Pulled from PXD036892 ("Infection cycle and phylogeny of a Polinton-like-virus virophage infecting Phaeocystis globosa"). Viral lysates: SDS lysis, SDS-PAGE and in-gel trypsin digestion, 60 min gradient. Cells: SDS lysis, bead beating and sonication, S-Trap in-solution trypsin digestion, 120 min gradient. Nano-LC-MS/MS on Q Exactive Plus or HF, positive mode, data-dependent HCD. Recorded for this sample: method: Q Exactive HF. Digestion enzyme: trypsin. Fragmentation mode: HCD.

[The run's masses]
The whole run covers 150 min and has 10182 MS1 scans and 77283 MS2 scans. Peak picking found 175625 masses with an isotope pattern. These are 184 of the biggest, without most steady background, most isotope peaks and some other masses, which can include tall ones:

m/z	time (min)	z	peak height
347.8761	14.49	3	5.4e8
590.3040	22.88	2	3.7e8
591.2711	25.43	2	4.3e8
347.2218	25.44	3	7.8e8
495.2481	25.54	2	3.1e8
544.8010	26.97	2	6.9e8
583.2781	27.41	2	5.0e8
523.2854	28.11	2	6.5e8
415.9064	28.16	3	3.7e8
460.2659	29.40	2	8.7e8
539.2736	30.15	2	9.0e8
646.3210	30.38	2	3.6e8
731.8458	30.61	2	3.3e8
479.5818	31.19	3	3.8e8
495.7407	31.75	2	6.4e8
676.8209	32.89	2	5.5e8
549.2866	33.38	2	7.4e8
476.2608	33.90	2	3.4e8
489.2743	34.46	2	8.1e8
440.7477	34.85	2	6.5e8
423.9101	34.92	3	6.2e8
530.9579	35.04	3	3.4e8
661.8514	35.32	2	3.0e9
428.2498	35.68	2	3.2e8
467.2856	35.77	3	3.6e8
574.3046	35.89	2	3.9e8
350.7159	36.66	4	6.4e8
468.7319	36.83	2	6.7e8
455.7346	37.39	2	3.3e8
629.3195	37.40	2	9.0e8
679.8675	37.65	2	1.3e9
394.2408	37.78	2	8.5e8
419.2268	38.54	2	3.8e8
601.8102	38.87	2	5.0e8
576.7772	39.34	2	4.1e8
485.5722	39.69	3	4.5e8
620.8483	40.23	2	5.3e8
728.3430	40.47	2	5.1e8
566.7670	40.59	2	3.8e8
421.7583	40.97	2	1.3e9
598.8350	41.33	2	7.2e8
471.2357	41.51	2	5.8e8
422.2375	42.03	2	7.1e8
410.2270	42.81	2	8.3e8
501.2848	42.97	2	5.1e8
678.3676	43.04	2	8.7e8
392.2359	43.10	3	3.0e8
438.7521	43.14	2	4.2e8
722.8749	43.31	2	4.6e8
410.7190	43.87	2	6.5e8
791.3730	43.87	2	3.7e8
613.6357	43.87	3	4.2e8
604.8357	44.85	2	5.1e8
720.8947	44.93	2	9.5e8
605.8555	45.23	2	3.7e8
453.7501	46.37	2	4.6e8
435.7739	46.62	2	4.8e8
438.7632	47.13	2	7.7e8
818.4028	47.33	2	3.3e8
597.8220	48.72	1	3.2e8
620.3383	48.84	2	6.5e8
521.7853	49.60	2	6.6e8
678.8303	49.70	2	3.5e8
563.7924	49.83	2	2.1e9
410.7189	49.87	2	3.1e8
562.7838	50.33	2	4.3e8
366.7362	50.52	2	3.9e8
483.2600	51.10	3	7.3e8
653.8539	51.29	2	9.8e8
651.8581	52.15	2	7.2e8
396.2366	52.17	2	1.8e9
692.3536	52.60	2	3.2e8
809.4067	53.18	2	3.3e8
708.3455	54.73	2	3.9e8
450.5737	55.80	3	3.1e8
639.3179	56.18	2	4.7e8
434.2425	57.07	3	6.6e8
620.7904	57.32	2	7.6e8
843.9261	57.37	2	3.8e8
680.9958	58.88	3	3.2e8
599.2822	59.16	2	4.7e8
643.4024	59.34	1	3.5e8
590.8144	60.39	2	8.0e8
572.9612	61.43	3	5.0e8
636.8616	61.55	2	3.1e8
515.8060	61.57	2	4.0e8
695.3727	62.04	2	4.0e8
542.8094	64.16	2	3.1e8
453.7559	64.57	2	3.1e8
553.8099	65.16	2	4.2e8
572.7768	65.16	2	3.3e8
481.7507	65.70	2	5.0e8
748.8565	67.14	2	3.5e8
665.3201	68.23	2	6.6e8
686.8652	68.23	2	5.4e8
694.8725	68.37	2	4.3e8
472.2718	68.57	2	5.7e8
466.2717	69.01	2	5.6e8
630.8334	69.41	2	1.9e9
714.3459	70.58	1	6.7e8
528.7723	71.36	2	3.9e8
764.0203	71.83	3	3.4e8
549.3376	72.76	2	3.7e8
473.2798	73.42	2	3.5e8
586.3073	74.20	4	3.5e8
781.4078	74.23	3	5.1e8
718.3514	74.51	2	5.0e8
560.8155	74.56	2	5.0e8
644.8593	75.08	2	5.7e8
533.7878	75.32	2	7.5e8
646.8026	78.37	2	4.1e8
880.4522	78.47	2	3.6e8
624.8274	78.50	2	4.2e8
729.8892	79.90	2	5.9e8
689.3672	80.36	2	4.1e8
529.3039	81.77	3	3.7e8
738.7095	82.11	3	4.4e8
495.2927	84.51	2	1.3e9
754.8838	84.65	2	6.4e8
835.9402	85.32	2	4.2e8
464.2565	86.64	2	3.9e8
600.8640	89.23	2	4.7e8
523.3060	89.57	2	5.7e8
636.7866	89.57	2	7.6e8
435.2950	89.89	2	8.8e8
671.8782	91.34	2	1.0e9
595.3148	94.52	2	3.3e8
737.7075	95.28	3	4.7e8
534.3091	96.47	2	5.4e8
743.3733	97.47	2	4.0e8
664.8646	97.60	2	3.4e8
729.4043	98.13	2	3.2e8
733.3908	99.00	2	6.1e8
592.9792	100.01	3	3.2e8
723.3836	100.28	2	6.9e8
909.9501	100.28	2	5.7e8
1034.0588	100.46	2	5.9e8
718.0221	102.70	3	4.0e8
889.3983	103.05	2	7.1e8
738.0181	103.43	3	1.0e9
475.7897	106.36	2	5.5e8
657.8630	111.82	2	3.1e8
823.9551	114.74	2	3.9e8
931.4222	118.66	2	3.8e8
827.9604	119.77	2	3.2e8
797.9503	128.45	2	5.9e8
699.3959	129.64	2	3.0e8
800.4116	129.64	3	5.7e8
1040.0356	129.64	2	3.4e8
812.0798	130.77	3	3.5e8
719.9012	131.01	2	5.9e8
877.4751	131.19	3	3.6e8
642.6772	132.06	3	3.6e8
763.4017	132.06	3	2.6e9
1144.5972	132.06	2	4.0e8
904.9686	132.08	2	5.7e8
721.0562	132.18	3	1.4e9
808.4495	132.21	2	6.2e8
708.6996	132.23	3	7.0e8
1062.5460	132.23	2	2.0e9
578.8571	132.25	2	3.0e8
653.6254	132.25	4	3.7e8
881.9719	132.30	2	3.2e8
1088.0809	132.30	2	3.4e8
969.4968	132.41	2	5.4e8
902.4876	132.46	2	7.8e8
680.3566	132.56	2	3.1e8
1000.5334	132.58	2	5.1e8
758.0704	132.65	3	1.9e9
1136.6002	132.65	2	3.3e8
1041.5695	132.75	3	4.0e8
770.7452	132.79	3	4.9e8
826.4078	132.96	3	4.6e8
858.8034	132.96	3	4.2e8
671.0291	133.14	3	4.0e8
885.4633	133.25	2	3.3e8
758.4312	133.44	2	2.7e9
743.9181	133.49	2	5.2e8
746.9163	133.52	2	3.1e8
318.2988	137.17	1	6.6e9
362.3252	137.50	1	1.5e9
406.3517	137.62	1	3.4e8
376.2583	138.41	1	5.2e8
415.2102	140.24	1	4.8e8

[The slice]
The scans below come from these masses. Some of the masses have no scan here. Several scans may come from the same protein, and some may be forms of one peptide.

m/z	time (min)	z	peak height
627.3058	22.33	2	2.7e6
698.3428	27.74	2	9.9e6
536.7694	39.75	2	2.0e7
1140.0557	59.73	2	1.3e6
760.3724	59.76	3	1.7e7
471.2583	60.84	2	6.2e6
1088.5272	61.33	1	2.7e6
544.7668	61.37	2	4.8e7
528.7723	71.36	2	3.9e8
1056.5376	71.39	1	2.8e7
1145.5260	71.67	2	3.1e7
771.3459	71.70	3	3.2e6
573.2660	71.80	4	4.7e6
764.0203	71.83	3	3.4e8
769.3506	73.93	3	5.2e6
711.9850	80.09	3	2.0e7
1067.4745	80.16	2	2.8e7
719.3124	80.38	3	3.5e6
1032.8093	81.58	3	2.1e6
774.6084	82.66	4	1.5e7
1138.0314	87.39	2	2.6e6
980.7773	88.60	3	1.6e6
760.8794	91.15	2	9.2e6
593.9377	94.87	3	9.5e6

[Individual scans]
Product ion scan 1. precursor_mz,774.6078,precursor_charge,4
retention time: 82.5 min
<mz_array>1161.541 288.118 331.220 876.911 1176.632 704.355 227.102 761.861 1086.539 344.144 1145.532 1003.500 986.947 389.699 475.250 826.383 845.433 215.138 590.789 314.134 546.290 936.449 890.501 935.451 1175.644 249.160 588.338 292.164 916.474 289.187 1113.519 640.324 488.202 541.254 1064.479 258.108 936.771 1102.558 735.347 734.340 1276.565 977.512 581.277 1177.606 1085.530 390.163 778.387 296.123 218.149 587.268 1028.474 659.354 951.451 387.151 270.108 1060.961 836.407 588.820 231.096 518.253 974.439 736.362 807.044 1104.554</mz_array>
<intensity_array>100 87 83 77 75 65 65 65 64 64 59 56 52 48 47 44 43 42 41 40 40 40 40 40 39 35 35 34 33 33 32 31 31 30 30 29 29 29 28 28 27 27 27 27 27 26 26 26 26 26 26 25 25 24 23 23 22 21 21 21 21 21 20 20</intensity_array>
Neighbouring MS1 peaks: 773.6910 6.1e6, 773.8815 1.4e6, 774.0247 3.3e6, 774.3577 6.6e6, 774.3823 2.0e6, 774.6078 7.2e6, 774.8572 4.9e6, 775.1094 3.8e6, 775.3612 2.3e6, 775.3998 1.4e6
Match: SESPEYKGIMGYTEDQVVSTDFQGDRR with an M+1 precursor, probability 0.90
Source protein: Glyceraldehyde-3-phosphate dehydrogenase (PANT1444_LOCUS10262, A0A7S0EMD8, Phaeocystis antarctica)
Identified fragments: int(ESP-H2O) at 296.123, int(ESP) at 314.134, y2 at 331.220, y6++ at 389.699, int(PEY) at 390.163, y9++ at 541.254, b11-H2O++ at 581.277, y10++ at 590.789, y11++ at 640.324, y12++ at 704.355, y13++ at 761.861, y6 at 778.387, y14++ at 826.383, y15++ at 876.911, b9-NH3 at 974.439, y17++ at 986.947, y9-NH3 at 1064.479, b11-H2O at 1161.541

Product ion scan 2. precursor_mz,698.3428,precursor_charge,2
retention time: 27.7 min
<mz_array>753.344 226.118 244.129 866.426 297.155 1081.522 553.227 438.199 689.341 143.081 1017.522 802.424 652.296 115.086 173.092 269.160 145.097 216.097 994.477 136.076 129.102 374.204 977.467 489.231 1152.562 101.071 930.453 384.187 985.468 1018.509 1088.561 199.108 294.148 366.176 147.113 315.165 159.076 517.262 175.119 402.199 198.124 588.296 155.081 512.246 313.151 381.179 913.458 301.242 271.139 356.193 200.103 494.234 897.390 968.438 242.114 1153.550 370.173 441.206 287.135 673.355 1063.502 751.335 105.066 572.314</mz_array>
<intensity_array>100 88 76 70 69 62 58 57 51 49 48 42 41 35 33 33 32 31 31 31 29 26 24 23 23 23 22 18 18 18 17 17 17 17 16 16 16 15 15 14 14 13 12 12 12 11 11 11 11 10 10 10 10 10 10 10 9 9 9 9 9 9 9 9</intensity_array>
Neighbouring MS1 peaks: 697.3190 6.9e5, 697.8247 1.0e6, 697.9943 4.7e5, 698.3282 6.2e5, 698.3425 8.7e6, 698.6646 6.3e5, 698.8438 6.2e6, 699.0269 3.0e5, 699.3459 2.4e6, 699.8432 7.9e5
Match: AATASQLTVDGSM[Oxidation]K, probability 0.99
Source protein: Glyceraldehyde-3-phosphate dehydrogenase (PANT1444_LOCUS10262, A0A7S0EMD8, Phaeocystis antarctica)
Identified fragments: Q immonium at 101.071, a2 at 115.086, y1-H2O at 129.102, b2 at 143.081, int(AT-CO) at 145.097, y1 at 147.113, int(AT-H2O) at 155.081, int(AS) at 159.076, int(AT) at 173.092, int(SQ) at 216.097, b3-H2O at 226.118, b3 at 244.129, int(ASQ) at 287.135, y2 at 294.148, b4-H2O at 297.155, b4 at 315.165, a5 at 374.204, y3 at 381.179, b5-H2O at 384.187, b5 at 402.199, y4 at 438.199, y9-NH3++ at 489.231, b6-H2O at 512.246, y5 at 553.227, y6-CH4SO at 588.296, y6 at 652.296, p-H2O++ at 689.341, y7 at 753.344, y8-CH4SO at 802.424, y8 at 866.426, y9-NH3 at 977.467, y9 at 994.477, y10-CH4SO at 1017.522, y10-H2O at 1063.502, y10 at 1081.522, y11-CH4SO at 1088.561, y11 at 1152.562

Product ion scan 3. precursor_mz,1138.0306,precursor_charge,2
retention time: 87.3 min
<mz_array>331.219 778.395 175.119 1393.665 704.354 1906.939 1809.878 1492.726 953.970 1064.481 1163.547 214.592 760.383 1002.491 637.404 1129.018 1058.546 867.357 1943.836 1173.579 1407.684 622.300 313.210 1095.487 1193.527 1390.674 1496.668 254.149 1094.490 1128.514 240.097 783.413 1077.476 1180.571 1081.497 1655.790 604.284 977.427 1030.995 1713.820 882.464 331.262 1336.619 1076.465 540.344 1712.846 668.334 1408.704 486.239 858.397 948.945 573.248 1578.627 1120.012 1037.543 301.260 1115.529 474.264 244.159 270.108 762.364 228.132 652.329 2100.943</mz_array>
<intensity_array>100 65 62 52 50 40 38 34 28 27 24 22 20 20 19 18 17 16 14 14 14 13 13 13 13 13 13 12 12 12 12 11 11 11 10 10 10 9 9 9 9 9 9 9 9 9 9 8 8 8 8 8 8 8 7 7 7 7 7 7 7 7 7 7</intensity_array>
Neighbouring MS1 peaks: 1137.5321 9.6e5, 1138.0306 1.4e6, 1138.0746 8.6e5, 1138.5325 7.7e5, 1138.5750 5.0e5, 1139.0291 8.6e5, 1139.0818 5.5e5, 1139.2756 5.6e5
Match: GIMGYTEDQVVSTDFQGDRR with an M+1 precursor, probability 0.90
Source protein: Glyceraldehyde-3-phosphate dehydrogenase (PANT1444_LOCUS10262, A0A7S0EMD8, Phaeocystis antarctica)
Identified fragments: y1 at 175.119, y2-H2O at 313.210, y2 at 331.219, y4-NH3 at 486.239, y12++ at 704.354, y6-H2O at 760.383, y6 at 778.395, b8 at 867.357, y9-NH3 at 1064.481, b10-H2O at 1076.465, b10-H2O iso1 at 1077.476, y9 at 1081.497, b10 at 1094.490, b10 iso1 at 1095.487, p-H2O++ at 1128.514, p-NH3++ at 1129.018, y10-NH3 at 1163.547, y10 at 1180.571, y12-NH3 at 1390.674, y12 at 1407.684, b14 at 1496.668, b18 at 1943.836

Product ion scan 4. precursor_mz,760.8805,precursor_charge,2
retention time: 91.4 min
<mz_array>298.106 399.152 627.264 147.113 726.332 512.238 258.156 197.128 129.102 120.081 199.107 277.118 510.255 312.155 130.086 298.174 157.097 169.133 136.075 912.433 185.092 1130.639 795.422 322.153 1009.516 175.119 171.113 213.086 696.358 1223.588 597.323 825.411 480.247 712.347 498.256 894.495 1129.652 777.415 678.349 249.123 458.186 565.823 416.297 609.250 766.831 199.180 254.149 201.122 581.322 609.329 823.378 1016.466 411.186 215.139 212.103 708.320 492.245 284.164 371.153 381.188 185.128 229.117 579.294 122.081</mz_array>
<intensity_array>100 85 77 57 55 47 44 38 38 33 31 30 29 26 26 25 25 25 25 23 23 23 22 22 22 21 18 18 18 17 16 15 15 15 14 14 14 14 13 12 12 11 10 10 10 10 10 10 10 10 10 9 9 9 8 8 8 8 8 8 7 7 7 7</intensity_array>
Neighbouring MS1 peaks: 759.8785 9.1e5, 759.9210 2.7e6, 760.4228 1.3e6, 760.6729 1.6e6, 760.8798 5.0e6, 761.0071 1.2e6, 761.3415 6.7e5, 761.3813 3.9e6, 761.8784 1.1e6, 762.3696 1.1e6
Match: VPTPDVSVVDLTC[Trioxidation]K, probability 0.60; else PVTPDVSVVDLTC[Trioxidation]K, probability 0.25
The order of two neighbouring residues is in doubt.
Source protein: Glyceraldehyde-3-phosphate dehydrogenase (PANT1444_LOCUS10262, A0A7S0EMD8, Phaeocystis antarctica), if the peptide is right
Identified fragments (first sequence): y1-H2O at 129.102, y1-NH3 at 130.086, y1 at 147.113, a2 at 169.133, int(PT-CO) at 171.113, int(PD-CO) at 185.092, b2 at 197.128, int(PT) at 199.107, int(DL-CO) at 201.122, int(PD) at 213.086, int(LT) at 215.139, int(DL) at 229.117, y2 at 298.106, b3 at 298.174, int(PDV) at 312.155, y3 at 399.152, int(PTPD) at 411.186, b5-H2O at 492.245, int(PDVSV) at 498.256, b5 at 510.255, y4 at 512.238, int(PDVSVV) at 597.323, y5-H2O at 609.250, b6 at 609.329, y5 at 627.264, b7-H2O at 678.349, b7 at 696.358, y6-H2O at 708.320, y6 at 726.332, b8-H2O at 777.415, b8 at 795.422, y7 at 825.411, b9 at 894.495, y8 at 912.433, b10 at 1009.516, y11 at 1223.588

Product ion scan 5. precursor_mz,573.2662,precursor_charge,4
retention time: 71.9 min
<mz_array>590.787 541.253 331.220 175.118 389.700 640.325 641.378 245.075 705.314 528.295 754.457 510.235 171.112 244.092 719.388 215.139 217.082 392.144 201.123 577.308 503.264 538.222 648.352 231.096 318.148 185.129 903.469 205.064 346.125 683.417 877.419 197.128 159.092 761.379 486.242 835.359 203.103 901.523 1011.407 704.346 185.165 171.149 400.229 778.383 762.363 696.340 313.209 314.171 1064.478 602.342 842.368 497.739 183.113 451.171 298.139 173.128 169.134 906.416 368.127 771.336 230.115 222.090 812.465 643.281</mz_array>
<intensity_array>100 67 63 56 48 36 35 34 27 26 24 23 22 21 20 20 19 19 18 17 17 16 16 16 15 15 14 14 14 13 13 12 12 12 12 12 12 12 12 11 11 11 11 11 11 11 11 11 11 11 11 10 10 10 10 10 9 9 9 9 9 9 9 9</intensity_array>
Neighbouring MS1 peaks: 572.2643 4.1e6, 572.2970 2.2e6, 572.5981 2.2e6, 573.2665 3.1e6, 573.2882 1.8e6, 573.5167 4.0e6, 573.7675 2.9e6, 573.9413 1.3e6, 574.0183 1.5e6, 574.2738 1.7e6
Match: GIM[Oxidation]GYTEDQVVSTDFQGDRR, probability 0.99
Source protein: Glyceraldehyde-3-phosphate dehydrogenase (PANT1444_LOCUS10262, A0A7S0EMD8, Phaeocystis antarctica)
Identified fragments: b2 at 171.112, y1 at 175.118, int(TE-CO) at 203.103, int(M[Oxidation]G) at 205.064, int(TD) at 217.082, int(TE) at 231.096, int(DQ) at 244.092, int(ED) at 245.075, y2-H2O at 313.209, b3 at 318.148, y2 at 331.220, int(TED) at 346.125, int(M[Oxidation]GY) at 368.127, y6++ at 389.700, y4-NH3 at 486.242, y8++ at 497.739, y4 at 503.264, y9++ at 541.253, y10++ at 590.787, y11++ at 640.325, y12++ at 704.346, y6 at 778.383, b9 at 1011.407, y9-NH3 at 1064.478

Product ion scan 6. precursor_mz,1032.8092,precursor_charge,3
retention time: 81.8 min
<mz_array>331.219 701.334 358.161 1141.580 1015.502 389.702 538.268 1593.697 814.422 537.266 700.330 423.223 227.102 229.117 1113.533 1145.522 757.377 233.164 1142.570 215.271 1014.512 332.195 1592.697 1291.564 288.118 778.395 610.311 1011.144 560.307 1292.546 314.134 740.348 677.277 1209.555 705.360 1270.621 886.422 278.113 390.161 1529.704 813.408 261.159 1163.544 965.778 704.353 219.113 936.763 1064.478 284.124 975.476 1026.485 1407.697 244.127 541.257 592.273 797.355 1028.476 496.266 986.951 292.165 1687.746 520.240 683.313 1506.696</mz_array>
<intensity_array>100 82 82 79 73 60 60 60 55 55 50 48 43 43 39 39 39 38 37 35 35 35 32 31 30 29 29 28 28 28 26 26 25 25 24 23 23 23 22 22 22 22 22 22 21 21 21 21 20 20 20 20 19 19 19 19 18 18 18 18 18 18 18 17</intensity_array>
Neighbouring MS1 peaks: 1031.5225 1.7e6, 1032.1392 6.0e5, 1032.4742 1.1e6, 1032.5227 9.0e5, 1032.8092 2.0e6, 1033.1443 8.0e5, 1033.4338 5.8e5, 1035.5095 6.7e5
Match: SESPEYKGIMGYTEDQVVSTDFQGDRR with an M+2 precursor, probability 0.60
Source protein: Glyceraldehyde-3-phosphate dehydrogenase (PANT1444_LOCUS10262, A0A7S0EMD8, Phaeocystis antarctica), if the peptide is right
Identified fragments: y2 at 331.219, y6++ at 389.702, y9++ at 541.257, y12++ at 704.353, y6 at 778.395, y17++ at 986.951, y9-NH3 at 1064.478, y10-NH3 at 1163.544, y12 at 1407.697

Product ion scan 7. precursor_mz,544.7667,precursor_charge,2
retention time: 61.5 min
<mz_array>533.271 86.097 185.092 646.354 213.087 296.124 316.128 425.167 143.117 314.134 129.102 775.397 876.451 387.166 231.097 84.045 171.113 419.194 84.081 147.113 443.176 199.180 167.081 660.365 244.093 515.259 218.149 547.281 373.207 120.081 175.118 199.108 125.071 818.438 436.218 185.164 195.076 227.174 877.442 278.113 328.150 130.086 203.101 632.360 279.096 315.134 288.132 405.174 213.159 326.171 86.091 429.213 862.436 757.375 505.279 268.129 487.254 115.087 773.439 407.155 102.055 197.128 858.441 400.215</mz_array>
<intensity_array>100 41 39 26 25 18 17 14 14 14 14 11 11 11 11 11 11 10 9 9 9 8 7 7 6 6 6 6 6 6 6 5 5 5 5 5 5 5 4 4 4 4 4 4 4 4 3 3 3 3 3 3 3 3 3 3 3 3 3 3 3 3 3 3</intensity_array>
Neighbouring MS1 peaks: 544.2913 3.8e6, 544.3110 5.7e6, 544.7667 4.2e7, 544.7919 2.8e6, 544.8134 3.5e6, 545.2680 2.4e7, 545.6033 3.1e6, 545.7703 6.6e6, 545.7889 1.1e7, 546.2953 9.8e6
Match: DPTEIPW[Dioxidation]AK, probability 0.90
Source protein: Glyceraldehyde-3-phosphate dehydrogenase (PANT1444_LOCUS10262, A0A7S0EMD8, Phaeocystis antarctica)
Identified fragments: E-H2O immonium at 84.045, K-NH3 immonium at 84.081, L/I immonium at 86.097, E immonium at 102.055, y1-H2O at 129.102, y1-NH3 at 130.086, y1 at 147.113, int(PT-CO) at 171.113, a2 at 185.092, b2-H2O at 195.076, int(PT) at 199.108, int(TE-CO) at 203.101, b2 at 213.087, y2 at 218.149, int(TE) at 231.097, int(PW[Dioxidation]-CO) at 288.132, b3-H2O at 296.124, b3 at 314.134, int(PW[Dioxidation]) at 316.128, int(PTE) at 328.150, int(PW[Dioxidation]A) at 387.166, y3-NH3 at 419.194, b4-H2O at 425.167, int(IPW[Dioxidation]) at 429.213, y3 at 436.218, b4 at 443.176, y8++ at 487.254, y4-H2O at 515.259, y4 at 533.271, y5 at 646.354, y6 at 775.397, y7-H2O at 858.441, y7 at 876.451

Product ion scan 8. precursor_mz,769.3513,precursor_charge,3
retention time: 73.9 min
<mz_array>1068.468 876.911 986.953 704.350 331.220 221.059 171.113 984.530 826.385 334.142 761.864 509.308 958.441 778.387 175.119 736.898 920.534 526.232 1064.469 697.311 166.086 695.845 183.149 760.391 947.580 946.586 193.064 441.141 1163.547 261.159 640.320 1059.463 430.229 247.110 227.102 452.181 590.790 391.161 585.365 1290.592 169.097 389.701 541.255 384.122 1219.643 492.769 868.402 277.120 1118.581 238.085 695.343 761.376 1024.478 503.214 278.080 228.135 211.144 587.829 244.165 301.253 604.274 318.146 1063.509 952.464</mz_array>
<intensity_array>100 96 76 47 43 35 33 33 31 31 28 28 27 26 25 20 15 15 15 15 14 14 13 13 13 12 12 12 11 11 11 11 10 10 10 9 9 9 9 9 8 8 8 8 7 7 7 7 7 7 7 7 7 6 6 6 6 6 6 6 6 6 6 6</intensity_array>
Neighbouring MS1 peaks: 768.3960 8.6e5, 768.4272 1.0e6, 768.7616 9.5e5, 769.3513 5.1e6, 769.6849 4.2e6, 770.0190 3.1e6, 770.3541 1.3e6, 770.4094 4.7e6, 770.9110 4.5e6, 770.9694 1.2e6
Against scan 5, this peptide measures about 16.00 Da heavier. Recurring here: scan 5's y1, y2, y6, y6++, y9++, y10++, y11++ and y12++. Moved by the same mass: that scan's b3 to 334.142.
Match: GIM[Dioxidation]GYTEDQVVSTDFQGDRR, probability 0.90
Source protein: Glyceraldehyde-3-phosphate dehydrogenase (PANT1444_LOCUS10262, A0A7S0EMD8, Phaeocystis antarctica)
Identified fragments: b2 at 171.113, y1 at 175.119, int(M[Dioxidation]G-CO) at 193.064, int(M[Dioxidation]G) at 221.059, int(QV) at 228.135, int(IM[Dioxidation]) at 277.120, y2 at 331.220, b3 at 334.142, int(M[Dioxidation]GY) at 384.122, y6++ at 389.701, b4 at 391.161, y9++ at 541.255, y10++ at 590.790, y11++ at 640.320, y12-H2O++ at 695.343, y12++ at 704.350, y6-H2O at 760.391, y13++ at 761.864, y6 at 778.387, y14++ at 826.385, y15-NH3++ at 868.402, y15++ at 876.911, y16++ at 958.441, y17++ at 986.953, y18-H2O++ at 1059.463, y9-NH3 at 1064.469, y18++ at 1068.468, y10-NH3 at 1163.547

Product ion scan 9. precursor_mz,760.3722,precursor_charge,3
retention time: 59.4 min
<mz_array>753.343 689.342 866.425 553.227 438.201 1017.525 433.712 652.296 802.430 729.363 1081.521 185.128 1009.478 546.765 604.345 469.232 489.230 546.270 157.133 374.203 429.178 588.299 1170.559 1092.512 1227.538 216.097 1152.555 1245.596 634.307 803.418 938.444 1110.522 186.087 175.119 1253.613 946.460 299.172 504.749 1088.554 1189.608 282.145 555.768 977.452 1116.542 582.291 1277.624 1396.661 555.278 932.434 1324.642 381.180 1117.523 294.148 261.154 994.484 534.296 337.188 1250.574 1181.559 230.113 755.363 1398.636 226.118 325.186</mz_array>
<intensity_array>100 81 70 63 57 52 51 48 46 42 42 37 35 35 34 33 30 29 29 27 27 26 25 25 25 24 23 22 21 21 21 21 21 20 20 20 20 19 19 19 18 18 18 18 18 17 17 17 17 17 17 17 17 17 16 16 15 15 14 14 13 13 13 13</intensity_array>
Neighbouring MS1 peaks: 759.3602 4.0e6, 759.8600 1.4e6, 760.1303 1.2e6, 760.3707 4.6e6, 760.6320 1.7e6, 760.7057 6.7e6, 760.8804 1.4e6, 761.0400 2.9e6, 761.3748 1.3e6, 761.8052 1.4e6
Relative to scan 2, the neutral mass is about 883.42 Da heavier. Shared peaks include scan 2's y4, y5, y6, y7, y8, y9, y10 and y11.
Match: QGLM[Oxidation]TTVHAATASQLTVDGSM[Oxidation]K, probability 0.99
Source protein: Glyceraldehyde-3-phosphate dehydrogenase (PANT1444_LOCUS10262, A0A7S0EMD8, Phaeocystis antarctica)
Identified fragments: b2 at 186.087, int(SQ) at 216.097, b3-NH3 at 282.145, y2 at 294.148, b3 at 299.172, y4-CH4SO at 374.203, y3 at 381.180, b4-NH3 at 429.178, y8++ at 433.712, y4 at 438.201, b9-H2O++ at 469.232, y9-NH3++ at 489.230, b10-H2O++ at 504.749, y5 at 553.227, b11-H2O++ at 555.278, b11-NH3++ at 555.768, y6-CH4SO at 588.299, b13-H2O++ at 634.307, y6 at 652.296, y14-H2O++ at 689.342, b7-H2O at 729.363, y7 at 753.343, b15-NH3++ at 755.363, y8-CH4SO at 802.430, y8 at 866.425, b9-NH3 at 938.444, y9-NH3 at 977.452, y9 at 994.484, b10-NH3 at 1009.478, y10-CH4SO at 1017.525, y10 at 1081.521, y11-CH4SO at 1088.554, b11-NH3 at 1110.522, y11 at 1152.555, b12-NH3 at 1181.559, y12-CH4SO at 1189.608, y12 at 1253.613, y13 at 1324.642, b14-NH3 at 1396.661

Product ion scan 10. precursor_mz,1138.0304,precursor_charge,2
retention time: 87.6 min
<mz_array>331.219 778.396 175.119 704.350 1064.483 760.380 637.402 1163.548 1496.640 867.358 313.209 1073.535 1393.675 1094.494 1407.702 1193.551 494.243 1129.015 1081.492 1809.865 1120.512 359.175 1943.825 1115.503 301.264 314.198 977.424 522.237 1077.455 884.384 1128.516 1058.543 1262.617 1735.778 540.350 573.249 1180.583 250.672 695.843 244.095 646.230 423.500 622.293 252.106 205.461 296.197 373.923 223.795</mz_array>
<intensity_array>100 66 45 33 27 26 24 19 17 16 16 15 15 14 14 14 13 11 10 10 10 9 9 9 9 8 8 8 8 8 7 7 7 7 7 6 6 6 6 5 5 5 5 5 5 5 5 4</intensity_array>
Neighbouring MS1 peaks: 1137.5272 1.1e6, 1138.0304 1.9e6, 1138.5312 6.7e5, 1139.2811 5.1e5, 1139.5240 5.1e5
Match: GIMGYTEDQVVSTDFQGDRR with an M+1 precursor, probability 0.90
Source protein: Glyceraldehyde-3-phosphate dehydrogenase (PANT1444_LOCUS10262, A0A7S0EMD8, Phaeocystis antarctica)
Identified fragments: y1 at 175.119, int(DQ) at 244.095, y2-H2O at 313.209, y2-NH3 at 314.198, y2 at 331.219, b4 at 359.175, a5 at 494.243, b5 at 522.237, y12-NH3++ at 695.843, y12++ at 704.350, y6-H2O at 760.380, y6 at 778.396, b8 at 867.358, y9-NH3 at 1064.483, b10-NH3 at 1077.455, y9 at 1081.492, b10 at 1094.494, p-H2O++ at 1128.516, p-NH3++ at 1129.015, y10-NH3 at 1163.548, y10 at 1180.583, b11 at 1193.551, y11-NH3 at 1262.617, y12 at 1407.702, b14 at 1496.640, y15-NH3 at 1735.778, b18 at 1943.825

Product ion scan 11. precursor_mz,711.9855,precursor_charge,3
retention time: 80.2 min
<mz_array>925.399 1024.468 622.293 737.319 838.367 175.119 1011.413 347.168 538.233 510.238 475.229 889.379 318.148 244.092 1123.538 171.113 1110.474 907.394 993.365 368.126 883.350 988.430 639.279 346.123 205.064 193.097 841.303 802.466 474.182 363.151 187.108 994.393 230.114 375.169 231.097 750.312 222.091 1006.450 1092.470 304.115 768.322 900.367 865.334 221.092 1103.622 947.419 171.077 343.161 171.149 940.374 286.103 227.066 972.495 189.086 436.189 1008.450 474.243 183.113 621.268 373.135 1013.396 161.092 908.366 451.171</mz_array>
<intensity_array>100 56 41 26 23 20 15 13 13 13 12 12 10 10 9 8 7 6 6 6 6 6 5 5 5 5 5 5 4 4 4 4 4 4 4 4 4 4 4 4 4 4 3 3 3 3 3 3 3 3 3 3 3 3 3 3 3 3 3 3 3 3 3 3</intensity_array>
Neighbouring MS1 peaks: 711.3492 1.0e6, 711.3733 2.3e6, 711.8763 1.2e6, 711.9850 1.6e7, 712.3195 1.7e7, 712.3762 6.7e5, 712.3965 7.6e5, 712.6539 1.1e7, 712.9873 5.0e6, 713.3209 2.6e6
Compared with scan 5, this peptide measures about 156.10 Da lighter. Shared peaks include that scan's b2, b3, b9 and y1. Moved by the same mass: scan 5's y4 to 347.168 (y3 here), y6 to 622.293 (y5 here).
Match: GIM[Oxidation]GYTEDQVVSTDFQGDR, probability 0.99
Source protein: Glyceraldehyde-3-phosphate dehydrogenase (PANT1444_LOCUS10262, A0A7S0EMD8, Phaeocystis antarctica)
Identified fragments: int(ST-CO) at 161.092, int(ST-H2O) at 171.077, b2 at 171.113, y1 at 175.119, int(VS) at 187.108, int(ST) at 189.086, int(GY-CO) at 193.097, int(M[Oxidation]G) at 205.064, int(GY) at 221.092, int(TE) at 231.097, int(DQ) at 244.092, int(STD-H2O) at 286.103, int(STD) at 304.115, b3 at 318.148, int(DQV) at 343.161, int(TED) at 346.123, y3 at 347.168, int(M[Oxidation]GY) at 368.126, int(EDQ) at 373.135, b4 at 375.169, int(TEDQ) at 474.182, y4 at 475.229, a5 at 510.238, b5 at 538.233, b6-H2O at 621.268, y5 at 622.293, b6 at 639.279, y6 at 737.319, b7-H2O at 750.312, b7 at 768.322, y7 at 838.367, b8-H2O at 865.334, b8 at 883.350, y8-H2O at 907.394, y8-NH3 at 908.366, y8 at 925.399, y9-H2O at 1006.450, b9 at 1011.413, y9 at 1024.468, b10-H2O at 1092.470, b10 at 1110.474, y10 at 1123.538

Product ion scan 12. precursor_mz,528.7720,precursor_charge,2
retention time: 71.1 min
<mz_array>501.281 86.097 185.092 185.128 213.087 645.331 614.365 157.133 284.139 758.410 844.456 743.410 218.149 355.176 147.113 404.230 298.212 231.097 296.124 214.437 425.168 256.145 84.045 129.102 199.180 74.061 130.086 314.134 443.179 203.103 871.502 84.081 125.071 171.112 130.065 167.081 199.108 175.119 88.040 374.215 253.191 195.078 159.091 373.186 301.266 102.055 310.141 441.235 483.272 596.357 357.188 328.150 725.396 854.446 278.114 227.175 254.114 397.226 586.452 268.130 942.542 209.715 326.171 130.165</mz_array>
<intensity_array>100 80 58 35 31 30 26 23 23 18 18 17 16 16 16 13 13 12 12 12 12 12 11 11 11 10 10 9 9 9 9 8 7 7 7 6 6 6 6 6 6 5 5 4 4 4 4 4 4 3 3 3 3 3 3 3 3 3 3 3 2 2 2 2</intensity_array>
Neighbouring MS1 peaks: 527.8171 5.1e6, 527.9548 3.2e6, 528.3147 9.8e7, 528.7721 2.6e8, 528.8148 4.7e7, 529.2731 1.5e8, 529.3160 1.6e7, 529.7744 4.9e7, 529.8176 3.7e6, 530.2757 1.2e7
Compared with scan 7, the neutral mass is about 31.99 Da lighter. Shared peaks include that scan's b2, b3, b4, y1 and y2. Shifted by that mass: scan 7's y3 to 404.230, y4 to 501.281, y5 to 614.365, y6 to 743.410, y7 to 844.456.
Match: DPTEIPWAK, probability 0.99
Source protein: Glyceraldehyde-3-phosphate dehydrogenase (PANT1444_LOCUS10262, A0A7S0EMD8, Phaeocystis antarctica)
Identified fragments: T immonium at 74.061, E-H2O immonium at 84.045, K-NH3 immonium at 84.081, L/I immonium at 86.097, a1 at 88.040, E immonium at 102.055, y1-H2O at 129.102, y1-NH3 at 130.086, y1 at 147.113, W immonium at 159.091, int(PT-CO) at 171.112, a2 at 185.092, b2-H2O at 195.078, int(PT) at 199.108, int(TE-CO) at 203.103, b2 at 213.087, y2 at 218.149, int(TE) at 231.097, int(PW-CO) at 256.145, int(PW) at 284.139, b3-H2O at 296.124, int(PTE-H2O) at 310.141, b3 at 314.134, int(PTE) at 328.150, int(PWA) at 355.176, int(IPW) at 397.226, y3 at 404.230, b4-H2O at 425.168, int(PTEI) at 441.235, b4 at 443.179, y4-H2O at 483.272, y4 at 501.281, y5 at 614.365, y6-H2O at 725.396, y6 at 743.410, y7 at 844.456

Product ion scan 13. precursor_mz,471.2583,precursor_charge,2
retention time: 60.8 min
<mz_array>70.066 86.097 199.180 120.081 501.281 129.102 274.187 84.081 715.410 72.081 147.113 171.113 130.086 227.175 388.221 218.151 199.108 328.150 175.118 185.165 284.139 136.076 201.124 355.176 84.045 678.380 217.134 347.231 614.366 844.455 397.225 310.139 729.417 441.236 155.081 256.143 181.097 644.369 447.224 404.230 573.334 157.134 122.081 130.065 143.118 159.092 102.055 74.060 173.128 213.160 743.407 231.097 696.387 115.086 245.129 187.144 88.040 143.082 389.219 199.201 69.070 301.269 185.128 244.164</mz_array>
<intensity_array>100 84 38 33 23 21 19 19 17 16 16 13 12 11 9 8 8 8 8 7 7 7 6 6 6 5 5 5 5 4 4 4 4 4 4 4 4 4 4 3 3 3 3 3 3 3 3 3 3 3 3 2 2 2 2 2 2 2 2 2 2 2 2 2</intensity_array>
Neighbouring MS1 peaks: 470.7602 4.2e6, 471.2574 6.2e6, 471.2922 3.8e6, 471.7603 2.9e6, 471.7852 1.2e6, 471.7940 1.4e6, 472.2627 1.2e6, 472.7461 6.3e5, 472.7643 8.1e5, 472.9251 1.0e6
Compared with scan 12, this peptide measures about 115.03 Da lighter. Shared peaks include scan 12's y1, y2, y3, y4, y5, y6 and y7. Shifted by that mass: scan 12's b3 to 199.108 (b2 here), b4 to 328.150 (b3 here).
Match: PTEIPWAK, probability 0.99
Source protein: Glyceraldehyde-3-phosphate dehydrogenase (PANT1444_LOCUS10262, A0A7S0EMD8, Phaeocystis antarctica)
Identified fragments: P immonium at 70.066, T immonium at 74.060, E-H2O immonium at 84.045, K-NH3 immonium at 84.081, L/I immonium at 86.097, E immonium at 102.055, y1-H2O at 129.102, y1-NH3 at 130.086, y1 at 147.113, W immonium at 159.092, a2 at 171.113, b2-H2O at 181.097, b2 at 199.108, y2-NH3 at 201.124, y2 at 218.151, int(TE) at 231.097, int(PW-CO) at 256.143, int(PW) at 284.139, b3-H2O at 310.139, b3 at 328.150, int(PWA) at 355.176, int(IPW) at 397.225, y3 at 404.230, b4 at 441.236, y4 at 501.281, y5 at 614.366, y6 at 743.407, y7 at 844.455

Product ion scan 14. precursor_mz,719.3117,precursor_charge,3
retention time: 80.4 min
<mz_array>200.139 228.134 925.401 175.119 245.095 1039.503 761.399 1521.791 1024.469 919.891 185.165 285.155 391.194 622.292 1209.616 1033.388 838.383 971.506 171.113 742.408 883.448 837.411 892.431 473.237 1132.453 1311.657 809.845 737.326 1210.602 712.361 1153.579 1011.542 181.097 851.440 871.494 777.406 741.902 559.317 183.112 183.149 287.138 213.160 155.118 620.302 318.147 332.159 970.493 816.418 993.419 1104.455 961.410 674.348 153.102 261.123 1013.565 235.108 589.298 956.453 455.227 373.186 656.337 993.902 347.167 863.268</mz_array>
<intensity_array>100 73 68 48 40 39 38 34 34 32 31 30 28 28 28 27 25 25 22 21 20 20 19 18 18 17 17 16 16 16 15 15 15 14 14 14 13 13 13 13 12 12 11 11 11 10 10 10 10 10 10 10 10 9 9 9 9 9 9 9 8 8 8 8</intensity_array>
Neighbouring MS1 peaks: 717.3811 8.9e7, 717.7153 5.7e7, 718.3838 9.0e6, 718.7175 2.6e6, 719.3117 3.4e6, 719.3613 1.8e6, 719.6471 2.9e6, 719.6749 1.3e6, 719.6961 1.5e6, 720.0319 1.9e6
Against scan 11, this peptide measures about 21.98 Da heavier. Recurring here: scan 11's b2, b3, y1, y3, y5, y6, y8 and y9. Shifted by that mass: scan 11's b9 to 1033.388, b10 to 1132.453.
Match: GIM[Oxidation]GYTEDQVVSTDFQGDR plus a sodium ion in place of a proton (+21.982 Da), site not determined, probability 0.90
Source protein: Glyceraldehyde-3-phosphate dehydrogenase (PANT1444_LOCUS10262, A0A7S0EMD8, Phaeocystis antarctica)
Identified fragments: b2-H2O at 153.102, b2 at 171.113, y1 at 175.119, b3 at 318.147, y3 at 347.167, y5 at 622.292, y6 at 737.326, y14++ at 809.845, y16++ at 919.891, y8 at 925.401, y17-CH4SO++ at 961.410, y17++ at 993.419, y9 at 1024.469, b9 at 1033.388, a10 at 1104.455, b10 at 1132.453

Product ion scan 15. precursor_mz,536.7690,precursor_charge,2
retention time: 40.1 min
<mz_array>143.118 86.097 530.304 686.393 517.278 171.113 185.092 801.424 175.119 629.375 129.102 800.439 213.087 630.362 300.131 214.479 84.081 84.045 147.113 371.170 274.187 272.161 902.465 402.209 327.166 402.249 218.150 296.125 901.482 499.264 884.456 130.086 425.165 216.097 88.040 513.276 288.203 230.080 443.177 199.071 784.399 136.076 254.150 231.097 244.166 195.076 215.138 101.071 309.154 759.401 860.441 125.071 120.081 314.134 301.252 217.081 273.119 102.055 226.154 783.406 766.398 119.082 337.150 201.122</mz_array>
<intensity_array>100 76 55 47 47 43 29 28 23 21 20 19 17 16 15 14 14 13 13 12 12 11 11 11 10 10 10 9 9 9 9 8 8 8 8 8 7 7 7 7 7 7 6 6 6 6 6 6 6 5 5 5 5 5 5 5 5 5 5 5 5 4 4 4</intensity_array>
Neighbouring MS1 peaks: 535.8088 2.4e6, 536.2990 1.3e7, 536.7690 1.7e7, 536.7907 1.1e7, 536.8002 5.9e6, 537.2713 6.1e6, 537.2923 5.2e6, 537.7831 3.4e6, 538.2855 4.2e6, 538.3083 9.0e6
Compared with scan 12, this peptide measures about 15.99 Da heavier. Recurring here: scan 12's b2, b3, b4, y1 and y2. Shifted by that mass: that scan's y4 to 517.278, y5 to 630.362, y6 to 759.401.
Match: DPTEIPW[Oxidation]AK, probability 0.60; else DPTEIP[Oxidation]WAK, probability 0.10
Too few site-determining ions to place the modification firmly.
Source protein: Glyceraldehyde-3-phosphate dehydrogenase (PANT1444_LOCUS10262, A0A7S0EMD8, Phaeocystis antarctica), if the peptide is right
Identified fragments (first sequence): E-H2O immonium at 84.045, K-NH3 immonium at 84.081, L/I immonium at 86.097, a1 at 88.040, E immonium at 102.055, y1-H2O at 129.102, y1-NH3 at 130.086, y1 at 147.113, a2 at 185.092, b2-H2O at 195.076, y2-NH3 at 201.122, b2 at 213.087, y2 at 218.150, b3-H2O at 296.125, b3 at 314.134, int(PW[Oxidation]A) at 371.170, b4-H2O at 425.165, b4 at 443.177, y4-H2O at 499.264, y4 at 517.278, y5 at 630.362, y6 at 759.401

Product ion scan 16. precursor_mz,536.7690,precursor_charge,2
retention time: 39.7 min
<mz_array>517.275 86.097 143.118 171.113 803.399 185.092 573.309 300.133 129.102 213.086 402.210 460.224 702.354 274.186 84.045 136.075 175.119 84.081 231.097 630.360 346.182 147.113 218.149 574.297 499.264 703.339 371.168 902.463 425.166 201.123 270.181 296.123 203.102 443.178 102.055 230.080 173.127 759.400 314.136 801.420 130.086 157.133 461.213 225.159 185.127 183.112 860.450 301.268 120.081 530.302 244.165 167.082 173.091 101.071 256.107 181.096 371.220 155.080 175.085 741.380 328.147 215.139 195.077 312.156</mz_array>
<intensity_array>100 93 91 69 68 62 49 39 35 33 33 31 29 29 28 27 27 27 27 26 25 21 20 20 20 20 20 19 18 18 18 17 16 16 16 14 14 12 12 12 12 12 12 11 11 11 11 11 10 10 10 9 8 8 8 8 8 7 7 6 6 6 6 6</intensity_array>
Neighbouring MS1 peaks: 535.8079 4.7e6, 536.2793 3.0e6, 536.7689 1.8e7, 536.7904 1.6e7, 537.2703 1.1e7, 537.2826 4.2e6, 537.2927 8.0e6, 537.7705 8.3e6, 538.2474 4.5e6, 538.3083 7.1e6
Relative to scan 12, the neutral mass is about 15.99 Da heavier. The peaks in common include that scan's b2, b3, b4, y1 and y2. Shifted by that mass: that scan's y4 to 517.275, y5 to 630.360, y6 to 759.400, y7 to 860.450.
Match: DPTEIPW[Oxidation]AK, probability 0.60; else DPTEIP[Oxidation]WAK, probability 0.10
Too few site-determining ions to place the modification firmly.
Source protein: Glyceraldehyde-3-phosphate dehydrogenase (PANT1444_LOCUS10262, A0A7S0EMD8, Phaeocystis antarctica), if the peptide is right
Identified fragments (first sequence): E-H2O immonium at 84.045, K-NH3 immonium at 84.081, L/I immonium at 86.097, E immonium at 102.055, y1-H2O at 129.102, y1-NH3 at 130.086, y1 at 147.113, a2 at 185.092, b2-H2O at 195.077, y2-NH3 at 201.123, b2 at 213.086, y2 at 218.149, b3-H2O at 296.123, b3 at 314.136, int(PTE) at 328.147, int(PW[Oxidation]A) at 371.168, y3-H2O at 402.210, b4-H2O at 425.166, b4 at 443.178, y4-H2O at 499.264, y4 at 517.275, y5 at 630.360, y6 at 759.400, y7 at 860.450

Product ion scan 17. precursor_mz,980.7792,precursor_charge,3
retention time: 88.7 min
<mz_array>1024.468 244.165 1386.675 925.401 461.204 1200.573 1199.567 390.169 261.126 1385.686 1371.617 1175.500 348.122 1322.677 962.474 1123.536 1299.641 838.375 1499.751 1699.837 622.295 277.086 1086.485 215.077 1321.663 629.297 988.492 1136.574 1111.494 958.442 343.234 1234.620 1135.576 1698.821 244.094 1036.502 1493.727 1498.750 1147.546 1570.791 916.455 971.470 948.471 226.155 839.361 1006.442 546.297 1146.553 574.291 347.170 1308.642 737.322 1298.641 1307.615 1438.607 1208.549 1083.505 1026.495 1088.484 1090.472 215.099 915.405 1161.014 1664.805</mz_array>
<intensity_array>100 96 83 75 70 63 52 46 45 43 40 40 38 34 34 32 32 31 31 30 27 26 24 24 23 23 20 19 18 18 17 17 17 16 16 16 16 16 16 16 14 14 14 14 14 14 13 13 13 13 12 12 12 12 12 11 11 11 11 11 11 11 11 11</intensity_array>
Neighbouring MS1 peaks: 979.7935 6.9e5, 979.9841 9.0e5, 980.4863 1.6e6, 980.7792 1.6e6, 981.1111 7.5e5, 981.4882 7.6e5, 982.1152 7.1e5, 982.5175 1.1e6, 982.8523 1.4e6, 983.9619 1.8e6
Match: SESPEYKGIMGYTEDQVVSTDFQGDR with an M+2 precursor, probability 0.90
Source protein: Glyceraldehyde-3-phosphate dehydrogenase (PANT1444_LOCUS10262, A0A7S0EMD8, Phaeocystis antarctica)
Identified fragments: y3 at 347.170, y5 at 622.295, y6 at 737.322, y7 at 838.375, y8 at 925.401, y9 at 1024.468, y10 at 1123.536

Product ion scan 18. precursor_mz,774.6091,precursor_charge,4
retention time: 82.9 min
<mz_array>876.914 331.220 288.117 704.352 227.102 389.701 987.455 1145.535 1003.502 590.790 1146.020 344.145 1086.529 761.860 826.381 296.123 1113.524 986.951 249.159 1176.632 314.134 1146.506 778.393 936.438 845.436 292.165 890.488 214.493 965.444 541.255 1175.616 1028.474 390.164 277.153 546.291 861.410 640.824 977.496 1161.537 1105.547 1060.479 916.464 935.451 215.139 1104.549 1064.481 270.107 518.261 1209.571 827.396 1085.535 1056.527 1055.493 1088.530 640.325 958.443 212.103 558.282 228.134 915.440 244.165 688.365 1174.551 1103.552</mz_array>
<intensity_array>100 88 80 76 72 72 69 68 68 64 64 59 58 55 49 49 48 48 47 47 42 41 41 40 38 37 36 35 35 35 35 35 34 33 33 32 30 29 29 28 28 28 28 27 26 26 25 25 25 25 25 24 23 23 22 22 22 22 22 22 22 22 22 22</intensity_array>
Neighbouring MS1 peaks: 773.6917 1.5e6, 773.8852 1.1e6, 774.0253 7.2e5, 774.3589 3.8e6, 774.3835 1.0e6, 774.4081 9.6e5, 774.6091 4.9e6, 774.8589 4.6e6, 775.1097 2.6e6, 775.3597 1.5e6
Match: SESPEYKGIMGYTEDQVVSTDFQGDRR with an M+1 precursor, probability 0.90
Source protein: Glyceraldehyde-3-phosphate dehydrogenase (PANT1444_LOCUS10262, A0A7S0EMD8, Phaeocystis antarctica)
Identified fragments: int(ESP-H2O) at 296.123, int(ESP) at 314.134, y2 at 331.220, y6++ at 389.701, int(PEY) at 390.164, int(PEYK) at 518.261, y9++ at 541.255, y10++ at 590.790, y11++ at 640.325, y11++ iso1 at 640.824, int(PEYKGI) at 688.365, y12++ at 704.352, y13++ at 761.860, y6 at 778.393, y14++ at 826.381, y15++ at 876.914, y16++ at 958.443, y17++ at 986.951, y17++ iso1 at 987.455, y9-NH3 at 1064.481, b11-H2O at 1161.537

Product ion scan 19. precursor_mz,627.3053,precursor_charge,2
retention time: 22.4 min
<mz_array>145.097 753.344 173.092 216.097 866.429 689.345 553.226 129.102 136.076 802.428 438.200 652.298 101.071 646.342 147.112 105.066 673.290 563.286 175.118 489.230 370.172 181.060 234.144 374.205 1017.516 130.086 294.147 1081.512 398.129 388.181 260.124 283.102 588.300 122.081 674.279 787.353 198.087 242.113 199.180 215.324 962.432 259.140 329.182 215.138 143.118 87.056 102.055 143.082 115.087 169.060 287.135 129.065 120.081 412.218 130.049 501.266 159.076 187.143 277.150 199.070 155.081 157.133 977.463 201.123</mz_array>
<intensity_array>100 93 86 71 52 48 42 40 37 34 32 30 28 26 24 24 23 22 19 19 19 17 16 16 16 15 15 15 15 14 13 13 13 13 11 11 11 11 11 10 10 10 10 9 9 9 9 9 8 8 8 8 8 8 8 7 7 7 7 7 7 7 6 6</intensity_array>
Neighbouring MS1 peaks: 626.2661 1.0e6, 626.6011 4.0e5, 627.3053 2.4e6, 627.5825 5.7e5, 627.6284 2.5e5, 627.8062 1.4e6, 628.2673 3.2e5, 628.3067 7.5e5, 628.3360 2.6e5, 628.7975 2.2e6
Against scan 2, the neutral mass is about 142.08 Da lighter. The peaks in common include scan 2's y1, y2, y4, y5, y6, y7, y8 and y10. Moved by the same mass: scan 2's b4 to 173.092 (b2 here), b5 to 260.124 (b3 here).
Match: TASQLTVDGSM[Oxidation]K, probability 0.99
Source protein: Glyceraldehyde-3-phosphate dehydrogenase (PANT1444_LOCUS10262, A0A7S0EMD8, Phaeocystis antarctica)
Identified fragments: Q immonium at 101.071, y1-H2O at 129.102, y1-NH3 at 130.086, a2 at 145.097, y1 at 147.112, b2-H2O at 155.081, int(AS) at 159.076, b2 at 173.092, int(LT-CO) at 187.143, int(SQ-H2O) at 198.087, int(TV) at 201.123, int(LT) at 215.138, int(SQ) at 216.097, b3-H2O at 242.113, b3 at 260.124, int(ASQ) at 287.135, y2 at 294.147, int(SQL) at 329.182, b4-H2O at 370.172, y4-CH4SO at 374.205, b4 at 388.181, y4 at 438.200, y9-NH3++ at 489.230, b5 at 501.266, y5 at 553.226, y6-CH4SO at 588.300, y6 at 652.298, y7-CH4SO at 689.345, y7 at 753.344, y8-CH4SO at 802.428, y8 at 866.429, y9-NH3 at 977.463, y10-CH4SO at 1017.516, y10 at 1081.512

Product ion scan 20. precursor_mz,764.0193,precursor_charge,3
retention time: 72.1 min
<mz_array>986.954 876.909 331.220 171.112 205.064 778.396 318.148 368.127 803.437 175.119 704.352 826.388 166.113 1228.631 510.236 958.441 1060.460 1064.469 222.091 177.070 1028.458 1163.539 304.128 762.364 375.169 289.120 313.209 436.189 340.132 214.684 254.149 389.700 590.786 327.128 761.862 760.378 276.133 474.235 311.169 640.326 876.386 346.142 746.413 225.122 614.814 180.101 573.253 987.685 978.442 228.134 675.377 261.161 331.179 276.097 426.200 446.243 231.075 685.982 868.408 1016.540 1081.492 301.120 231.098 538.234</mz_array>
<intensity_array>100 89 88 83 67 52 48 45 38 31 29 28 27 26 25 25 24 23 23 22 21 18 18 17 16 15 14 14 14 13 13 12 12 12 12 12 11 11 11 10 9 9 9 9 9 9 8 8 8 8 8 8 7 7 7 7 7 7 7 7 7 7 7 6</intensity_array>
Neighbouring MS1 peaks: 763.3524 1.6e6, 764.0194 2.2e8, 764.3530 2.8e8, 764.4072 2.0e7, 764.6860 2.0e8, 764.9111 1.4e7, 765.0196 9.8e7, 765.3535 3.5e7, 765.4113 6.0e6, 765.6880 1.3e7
Same neutral mass as scan 5, at another charge and at about the same time. Recurring here: scan 5's b3, y1, y2, y6, y6++, y10++, y11++ and y12++.
Match: GIM[Oxidation]GYTEDQVVSTDFQGDRR, probability 0.99
Source protein: Glyceraldehyde-3-phosphate dehydrogenase (PANT1444_LOCUS10262, A0A7S0EMD8, Phaeocystis antarctica)
Identified fragments: y2++ at 166.113, b2 at 171.112, y1 at 175.119, int(M[Oxidation]G-CO) at 177.070, int(M[Oxidation]G) at 205.064, int(QV) at 228.134, int(TE) at 231.098, b3-CH4SO at 254.149, int(FQ) at 276.133, b4-CH4SO at 311.169, y2-H2O at 313.209, b3 at 318.148, y2 at 331.220, int(M[Oxidation]GY) at 368.127, b4 at 375.169, y6++ at 389.700, y3 at 446.243, b5-CH4SO at 474.235, a5 at 510.236, b5 at 538.234, y10++ at 590.786, y11++ at 640.326, y12++ at 704.352, y6-H2O at 760.378, y13++ at 761.862, y13++ iso1 at 762.364, y6 at 778.396, y14++ at 826.388, y7-NH3 at 876.386, y15++ at 876.909, y16++ at 958.441, y17-NH3++ at 978.442, y17++ at 986.954, y18++ at 1060.460, y9-NH3 at 1064.469, y9 at 1081.492, y10-NH3 at 1163.539

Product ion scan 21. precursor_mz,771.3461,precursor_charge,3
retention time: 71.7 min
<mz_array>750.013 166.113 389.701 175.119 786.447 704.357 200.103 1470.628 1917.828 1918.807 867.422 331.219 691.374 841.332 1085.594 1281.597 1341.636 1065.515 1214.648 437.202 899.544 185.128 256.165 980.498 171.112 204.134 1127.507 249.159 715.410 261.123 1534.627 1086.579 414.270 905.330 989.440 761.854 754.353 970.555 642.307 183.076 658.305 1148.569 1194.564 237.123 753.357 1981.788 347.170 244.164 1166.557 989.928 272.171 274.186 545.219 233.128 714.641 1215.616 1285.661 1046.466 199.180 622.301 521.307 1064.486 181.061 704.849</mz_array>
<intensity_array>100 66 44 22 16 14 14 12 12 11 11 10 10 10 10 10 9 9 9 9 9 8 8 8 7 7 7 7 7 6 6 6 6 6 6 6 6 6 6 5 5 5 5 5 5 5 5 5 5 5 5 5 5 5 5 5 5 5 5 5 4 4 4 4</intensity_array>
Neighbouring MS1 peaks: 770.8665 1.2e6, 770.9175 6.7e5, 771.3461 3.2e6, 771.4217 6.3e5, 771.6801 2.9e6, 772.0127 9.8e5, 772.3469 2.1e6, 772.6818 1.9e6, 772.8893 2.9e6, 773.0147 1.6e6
Match: GIM[Oxidation]GYTEDQVVSTDFQGDRR, carrying a sodium ion in place of a proton (+21.982 Da) at an undetermined site, probability 0.40
Source protein: Glyceraldehyde-3-phosphate dehydrogenase (PANT1444_LOCUS10262, A0A7S0EMD8, Phaeocystis antarctica), if the peptide is right
Identified fragments: y2++ at 166.113, b2 at 171.112, y1 at 175.119, y2 at 331.219, y6++ at 389.701, y12++ at 704.357, y18+++ at 714.641, p-CH4SO+++ at 750.013, y13-NH3++ at 753.357, b8-CH4SO at 841.332, b8 at 905.330, y17-NH3++ at 989.440, b14-CH4SO at 1470.628, b14 at 1534.627, b18 at 1981.788

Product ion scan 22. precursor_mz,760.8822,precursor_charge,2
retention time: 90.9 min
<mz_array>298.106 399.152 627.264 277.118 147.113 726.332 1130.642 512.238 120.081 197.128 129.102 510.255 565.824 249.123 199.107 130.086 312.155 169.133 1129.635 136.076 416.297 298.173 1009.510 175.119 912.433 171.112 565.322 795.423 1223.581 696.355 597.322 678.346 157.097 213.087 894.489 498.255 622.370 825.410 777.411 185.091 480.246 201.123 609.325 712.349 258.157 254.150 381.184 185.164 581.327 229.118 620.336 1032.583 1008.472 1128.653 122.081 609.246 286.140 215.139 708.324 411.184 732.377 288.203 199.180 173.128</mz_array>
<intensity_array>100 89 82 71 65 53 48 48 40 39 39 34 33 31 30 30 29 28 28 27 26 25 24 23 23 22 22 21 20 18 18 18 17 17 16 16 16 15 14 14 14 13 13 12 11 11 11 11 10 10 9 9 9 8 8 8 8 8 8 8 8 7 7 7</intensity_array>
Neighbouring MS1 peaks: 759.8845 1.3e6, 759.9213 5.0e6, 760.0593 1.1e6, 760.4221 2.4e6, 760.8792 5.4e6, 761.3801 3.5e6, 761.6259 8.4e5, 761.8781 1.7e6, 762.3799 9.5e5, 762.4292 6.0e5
Match: VPTPDVSVVDLTC[Trioxidation]K, probability 0.55; else PVTPDVSVVDLTC[Trioxidation]K, probability 0.35
The order of two neighbouring residues is in doubt.
Source protein: Glyceraldehyde-3-phosphate dehydrogenase (PANT1444_LOCUS10262, A0A7S0EMD8, Phaeocystis antarctica), if the peptide is right
Identified fragments (first sequence): y1-H2O at 129.102, y1-NH3 at 130.086, y1 at 147.113, a2 at 169.133, int(PT-CO) at 171.112, int(PD-CO) at 185.091, b2 at 197.128, int(PT) at 199.107, int(DL-CO) at 201.123, int(PD) at 213.087, int(LT) at 215.139, int(DL) at 229.118, y2 at 298.106, b3 at 298.173, int(PDV) at 312.155, y3 at 399.152, int(PTPD) at 411.184, int(PDVSV) at 498.255, b5 at 510.255, y4 at 512.238, a6 at 581.327, int(PDVSVV) at 597.322, b6 at 609.325, y5 at 627.264, b7-H2O at 678.346, b7 at 696.355, y6-H2O at 708.324, y6 at 726.332, b8-H2O at 777.411, b8 at 795.423, b9 at 894.489, y8 at 912.433, b10 at 1009.510, y11 at 1223.581

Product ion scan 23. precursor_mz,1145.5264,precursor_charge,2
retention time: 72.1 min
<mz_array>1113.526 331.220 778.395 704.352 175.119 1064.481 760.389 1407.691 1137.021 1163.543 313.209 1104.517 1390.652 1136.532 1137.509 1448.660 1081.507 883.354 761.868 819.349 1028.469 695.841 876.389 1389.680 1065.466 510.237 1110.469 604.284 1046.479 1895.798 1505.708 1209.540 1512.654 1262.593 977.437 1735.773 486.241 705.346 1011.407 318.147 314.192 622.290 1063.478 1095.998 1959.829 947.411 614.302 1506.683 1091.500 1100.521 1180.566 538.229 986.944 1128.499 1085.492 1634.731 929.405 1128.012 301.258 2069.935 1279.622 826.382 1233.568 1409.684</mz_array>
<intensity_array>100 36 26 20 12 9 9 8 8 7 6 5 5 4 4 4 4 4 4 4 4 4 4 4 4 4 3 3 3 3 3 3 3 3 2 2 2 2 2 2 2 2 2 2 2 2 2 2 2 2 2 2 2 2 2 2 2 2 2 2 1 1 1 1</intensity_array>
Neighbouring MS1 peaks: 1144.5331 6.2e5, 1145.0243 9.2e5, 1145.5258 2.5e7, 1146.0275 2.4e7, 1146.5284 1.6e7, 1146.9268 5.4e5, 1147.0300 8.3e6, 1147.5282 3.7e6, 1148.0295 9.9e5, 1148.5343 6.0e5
The same neutral mass as scan 20, at another charge and at about the same time. Recurring here: scan 20's y1, y2, y6, y9, y12++, y13++, y14++ and y17++.
Match: GIM[Oxidation]GYTEDQVVSTDFQGDRR, probability 0.99
Source protein: Glyceraldehyde-3-phosphate dehydrogenase (PANT1444_LOCUS10262, A0A7S0EMD8, Phaeocystis antarctica)
Identified fragments: y1 at 175.119, y2-H2O at 313.209, y2-NH3 at 314.192, b3 at 318.147, y2 at 331.220, y4-NH3 at 486.241, a5 at 510.237, b5 at 538.229, y5-NH3 at 614.302, y12-NH3++ at 695.841, y12++ at 704.352, y6-H2O at 760.389, y13++ at 761.868, y6 at 778.395, b8-CH4SO at 819.349, y14++ at 826.382, y7-NH3 at 876.389, b8 at 883.354, b9-CH4SO at 947.411, y8-NH3 at 977.437, y17++ at 986.944, b9 at 1011.407, b10-CH4SO at 1046.479, y9-H2O at 1063.478, y9-NH3 at 1064.481, y9 at 1081.507, b10 at 1110.469, p-CH4SO++ at 1113.526, p-H2O++ at 1136.532, p-NH3++ at 1137.021, y10-NH3 at 1163.543, y10 at 1180.566, b11 at 1209.540, y11-NH3 at 1262.593, y11 at 1279.622, y12-H2O at 1389.680, y12-NH3 at 1390.652, y12 at 1407.691, b14-CH4SO at 1448.660, y13-NH3 at 1505.708, b14 at 1512.654, y14-NH3 at 1634.731, y15-NH3 at 1735.773, b18 at 1959.829

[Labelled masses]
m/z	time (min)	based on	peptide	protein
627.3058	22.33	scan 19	TASQLTVDGSM[Oxidation]K	Glyceraldehyde-3-phosphate dehydrogenase (A0A7S0EMD8)
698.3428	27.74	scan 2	AATASQLTVDGSM[Oxidation]K	Glyceraldehyde-3-phosphate dehydrogenase (A0A7S0EMD8)
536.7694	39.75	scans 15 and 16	DPTEIPW[Oxidation]AK (uncertain)	Glyceraldehyde-3-phosphate dehydrogenase (A0A7S0EMD8), if the peptide is right
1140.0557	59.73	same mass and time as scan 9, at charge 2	QGLM[Oxidation]TTVHAATASQLTVDGSM[Oxidation]K	Glyceraldehyde-3-phosphate dehydrogenase (A0A7S0EMD8)
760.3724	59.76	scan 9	QGLM[Oxidation]TTVHAATASQLTVDGSM[Oxidation]K	Glyceraldehyde-3-phosphate dehydrogenase (A0A7S0EMD8)
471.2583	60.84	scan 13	PTEIPWAK	Glyceraldehyde-3-phosphate dehydrogenase (A0A7S0EMD8)
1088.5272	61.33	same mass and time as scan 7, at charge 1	DPTEIPW[Dioxidation]AK	Glyceraldehyde-3-phosphate dehydrogenase (A0A7S0EMD8)
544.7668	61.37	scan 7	DPTEIPW[Dioxidation]AK	Glyceraldehyde-3-phosphate dehydrogenase (A0A7S0EMD8)
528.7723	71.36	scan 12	DPTEIPWAK	Glyceraldehyde-3-phosphate dehydrogenase (A0A7S0EMD8)
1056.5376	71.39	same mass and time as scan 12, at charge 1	DPTEIPWAK	Glyceraldehyde-3-phosphate dehydrogenase (A0A7S0EMD8)
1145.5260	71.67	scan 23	GIM[Oxidation]GYTEDQVVSTDFQGDRR	Glyceraldehyde-3-phosphate dehydrogenase (A0A7S0EMD8)
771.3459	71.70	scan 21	GIM[Oxidation]GYTEDQVVSTDFQGDRR and a sodium ion in place of a proton (+21.982 Da), position not fixed by the fragments (only a guess)	Glyceraldehyde-3-phosphate dehydrogenase (A0A7S0EMD8), if the peptide is right
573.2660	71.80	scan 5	GIM[Oxidation]GYTEDQVVSTDFQGDRR	Glyceraldehyde-3-phosphate dehydrogenase (A0A7S0EMD8)
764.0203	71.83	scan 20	GIM[Oxidation]GYTEDQVVSTDFQGDRR	Glyceraldehyde-3-phosphate dehydrogenase (A0A7S0EMD8)
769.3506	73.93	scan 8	GIM[Dioxidation]GYTEDQVVSTDFQGDRR	Glyceraldehyde-3-phosphate dehydrogenase (A0A7S0EMD8)
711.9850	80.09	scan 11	GIM[Oxidation]GYTEDQVVSTDFQGDR	Glyceraldehyde-3-phosphate dehydrogenase (A0A7S0EMD8)
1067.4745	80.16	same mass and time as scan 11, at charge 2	GIM[Oxidation]GYTEDQVVSTDFQGDR	Glyceraldehyde-3-phosphate dehydrogenase (A0A7S0EMD8)
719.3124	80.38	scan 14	GIM[Oxidation]GYTEDQVVSTDFQGDR, carrying a sodium ion in place of a proton (+21.982 Da) at an undetermined site	Glyceraldehyde-3-phosphate dehydrogenase (A0A7S0EMD8)
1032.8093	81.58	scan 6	SESPEYKGIMGYTEDQVVSTDFQGDRR with an M+2 precursor (uncertain)	Glyceraldehyde-3-phosphate dehydrogenase (A0A7S0EMD8), if the peptide is right
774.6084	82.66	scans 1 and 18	SESPEYKGIMGYTEDQVVSTDFQGDRR with an M+1 precursor	Glyceraldehyde-3-phosphate dehydrogenase (A0A7S0EMD8)
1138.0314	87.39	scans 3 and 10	GIMGYTEDQVVSTDFQGDRR with an M+1 precursor	Glyceraldehyde-3-phosphate dehydrogenase (A0A7S0EMD8)
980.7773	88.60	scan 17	SESPEYKGIMGYTEDQVVSTDFQGDR with an M+2 precursor	Glyceraldehyde-3-phosphate dehydrogenase (A0A7S0EMD8)
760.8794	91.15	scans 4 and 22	VPTPDVSVVDLTC[Trioxidation]K (uncertain)	Glyceraldehyde-3-phosphate dehydrogenase (A0A7S0EMD8), if the peptide is right
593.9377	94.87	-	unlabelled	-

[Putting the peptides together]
- Scans 1, 2, 3, 5, 7, 8, 9, 10, 11, 12, 13, 14, 17, 18, 19, 20 and 23: 9 peptides of Glyceraldehyde-3-phosphate dehydrogenase (PANT1444_LOCUS10262, A0A7S0EMD8, Phaeocystis antarctica). These scans cover residues 102-110, 195-216 and 289-315 of its 360 residues. Scans 4, 6, 15, 16, 21 and 22 may belong here too.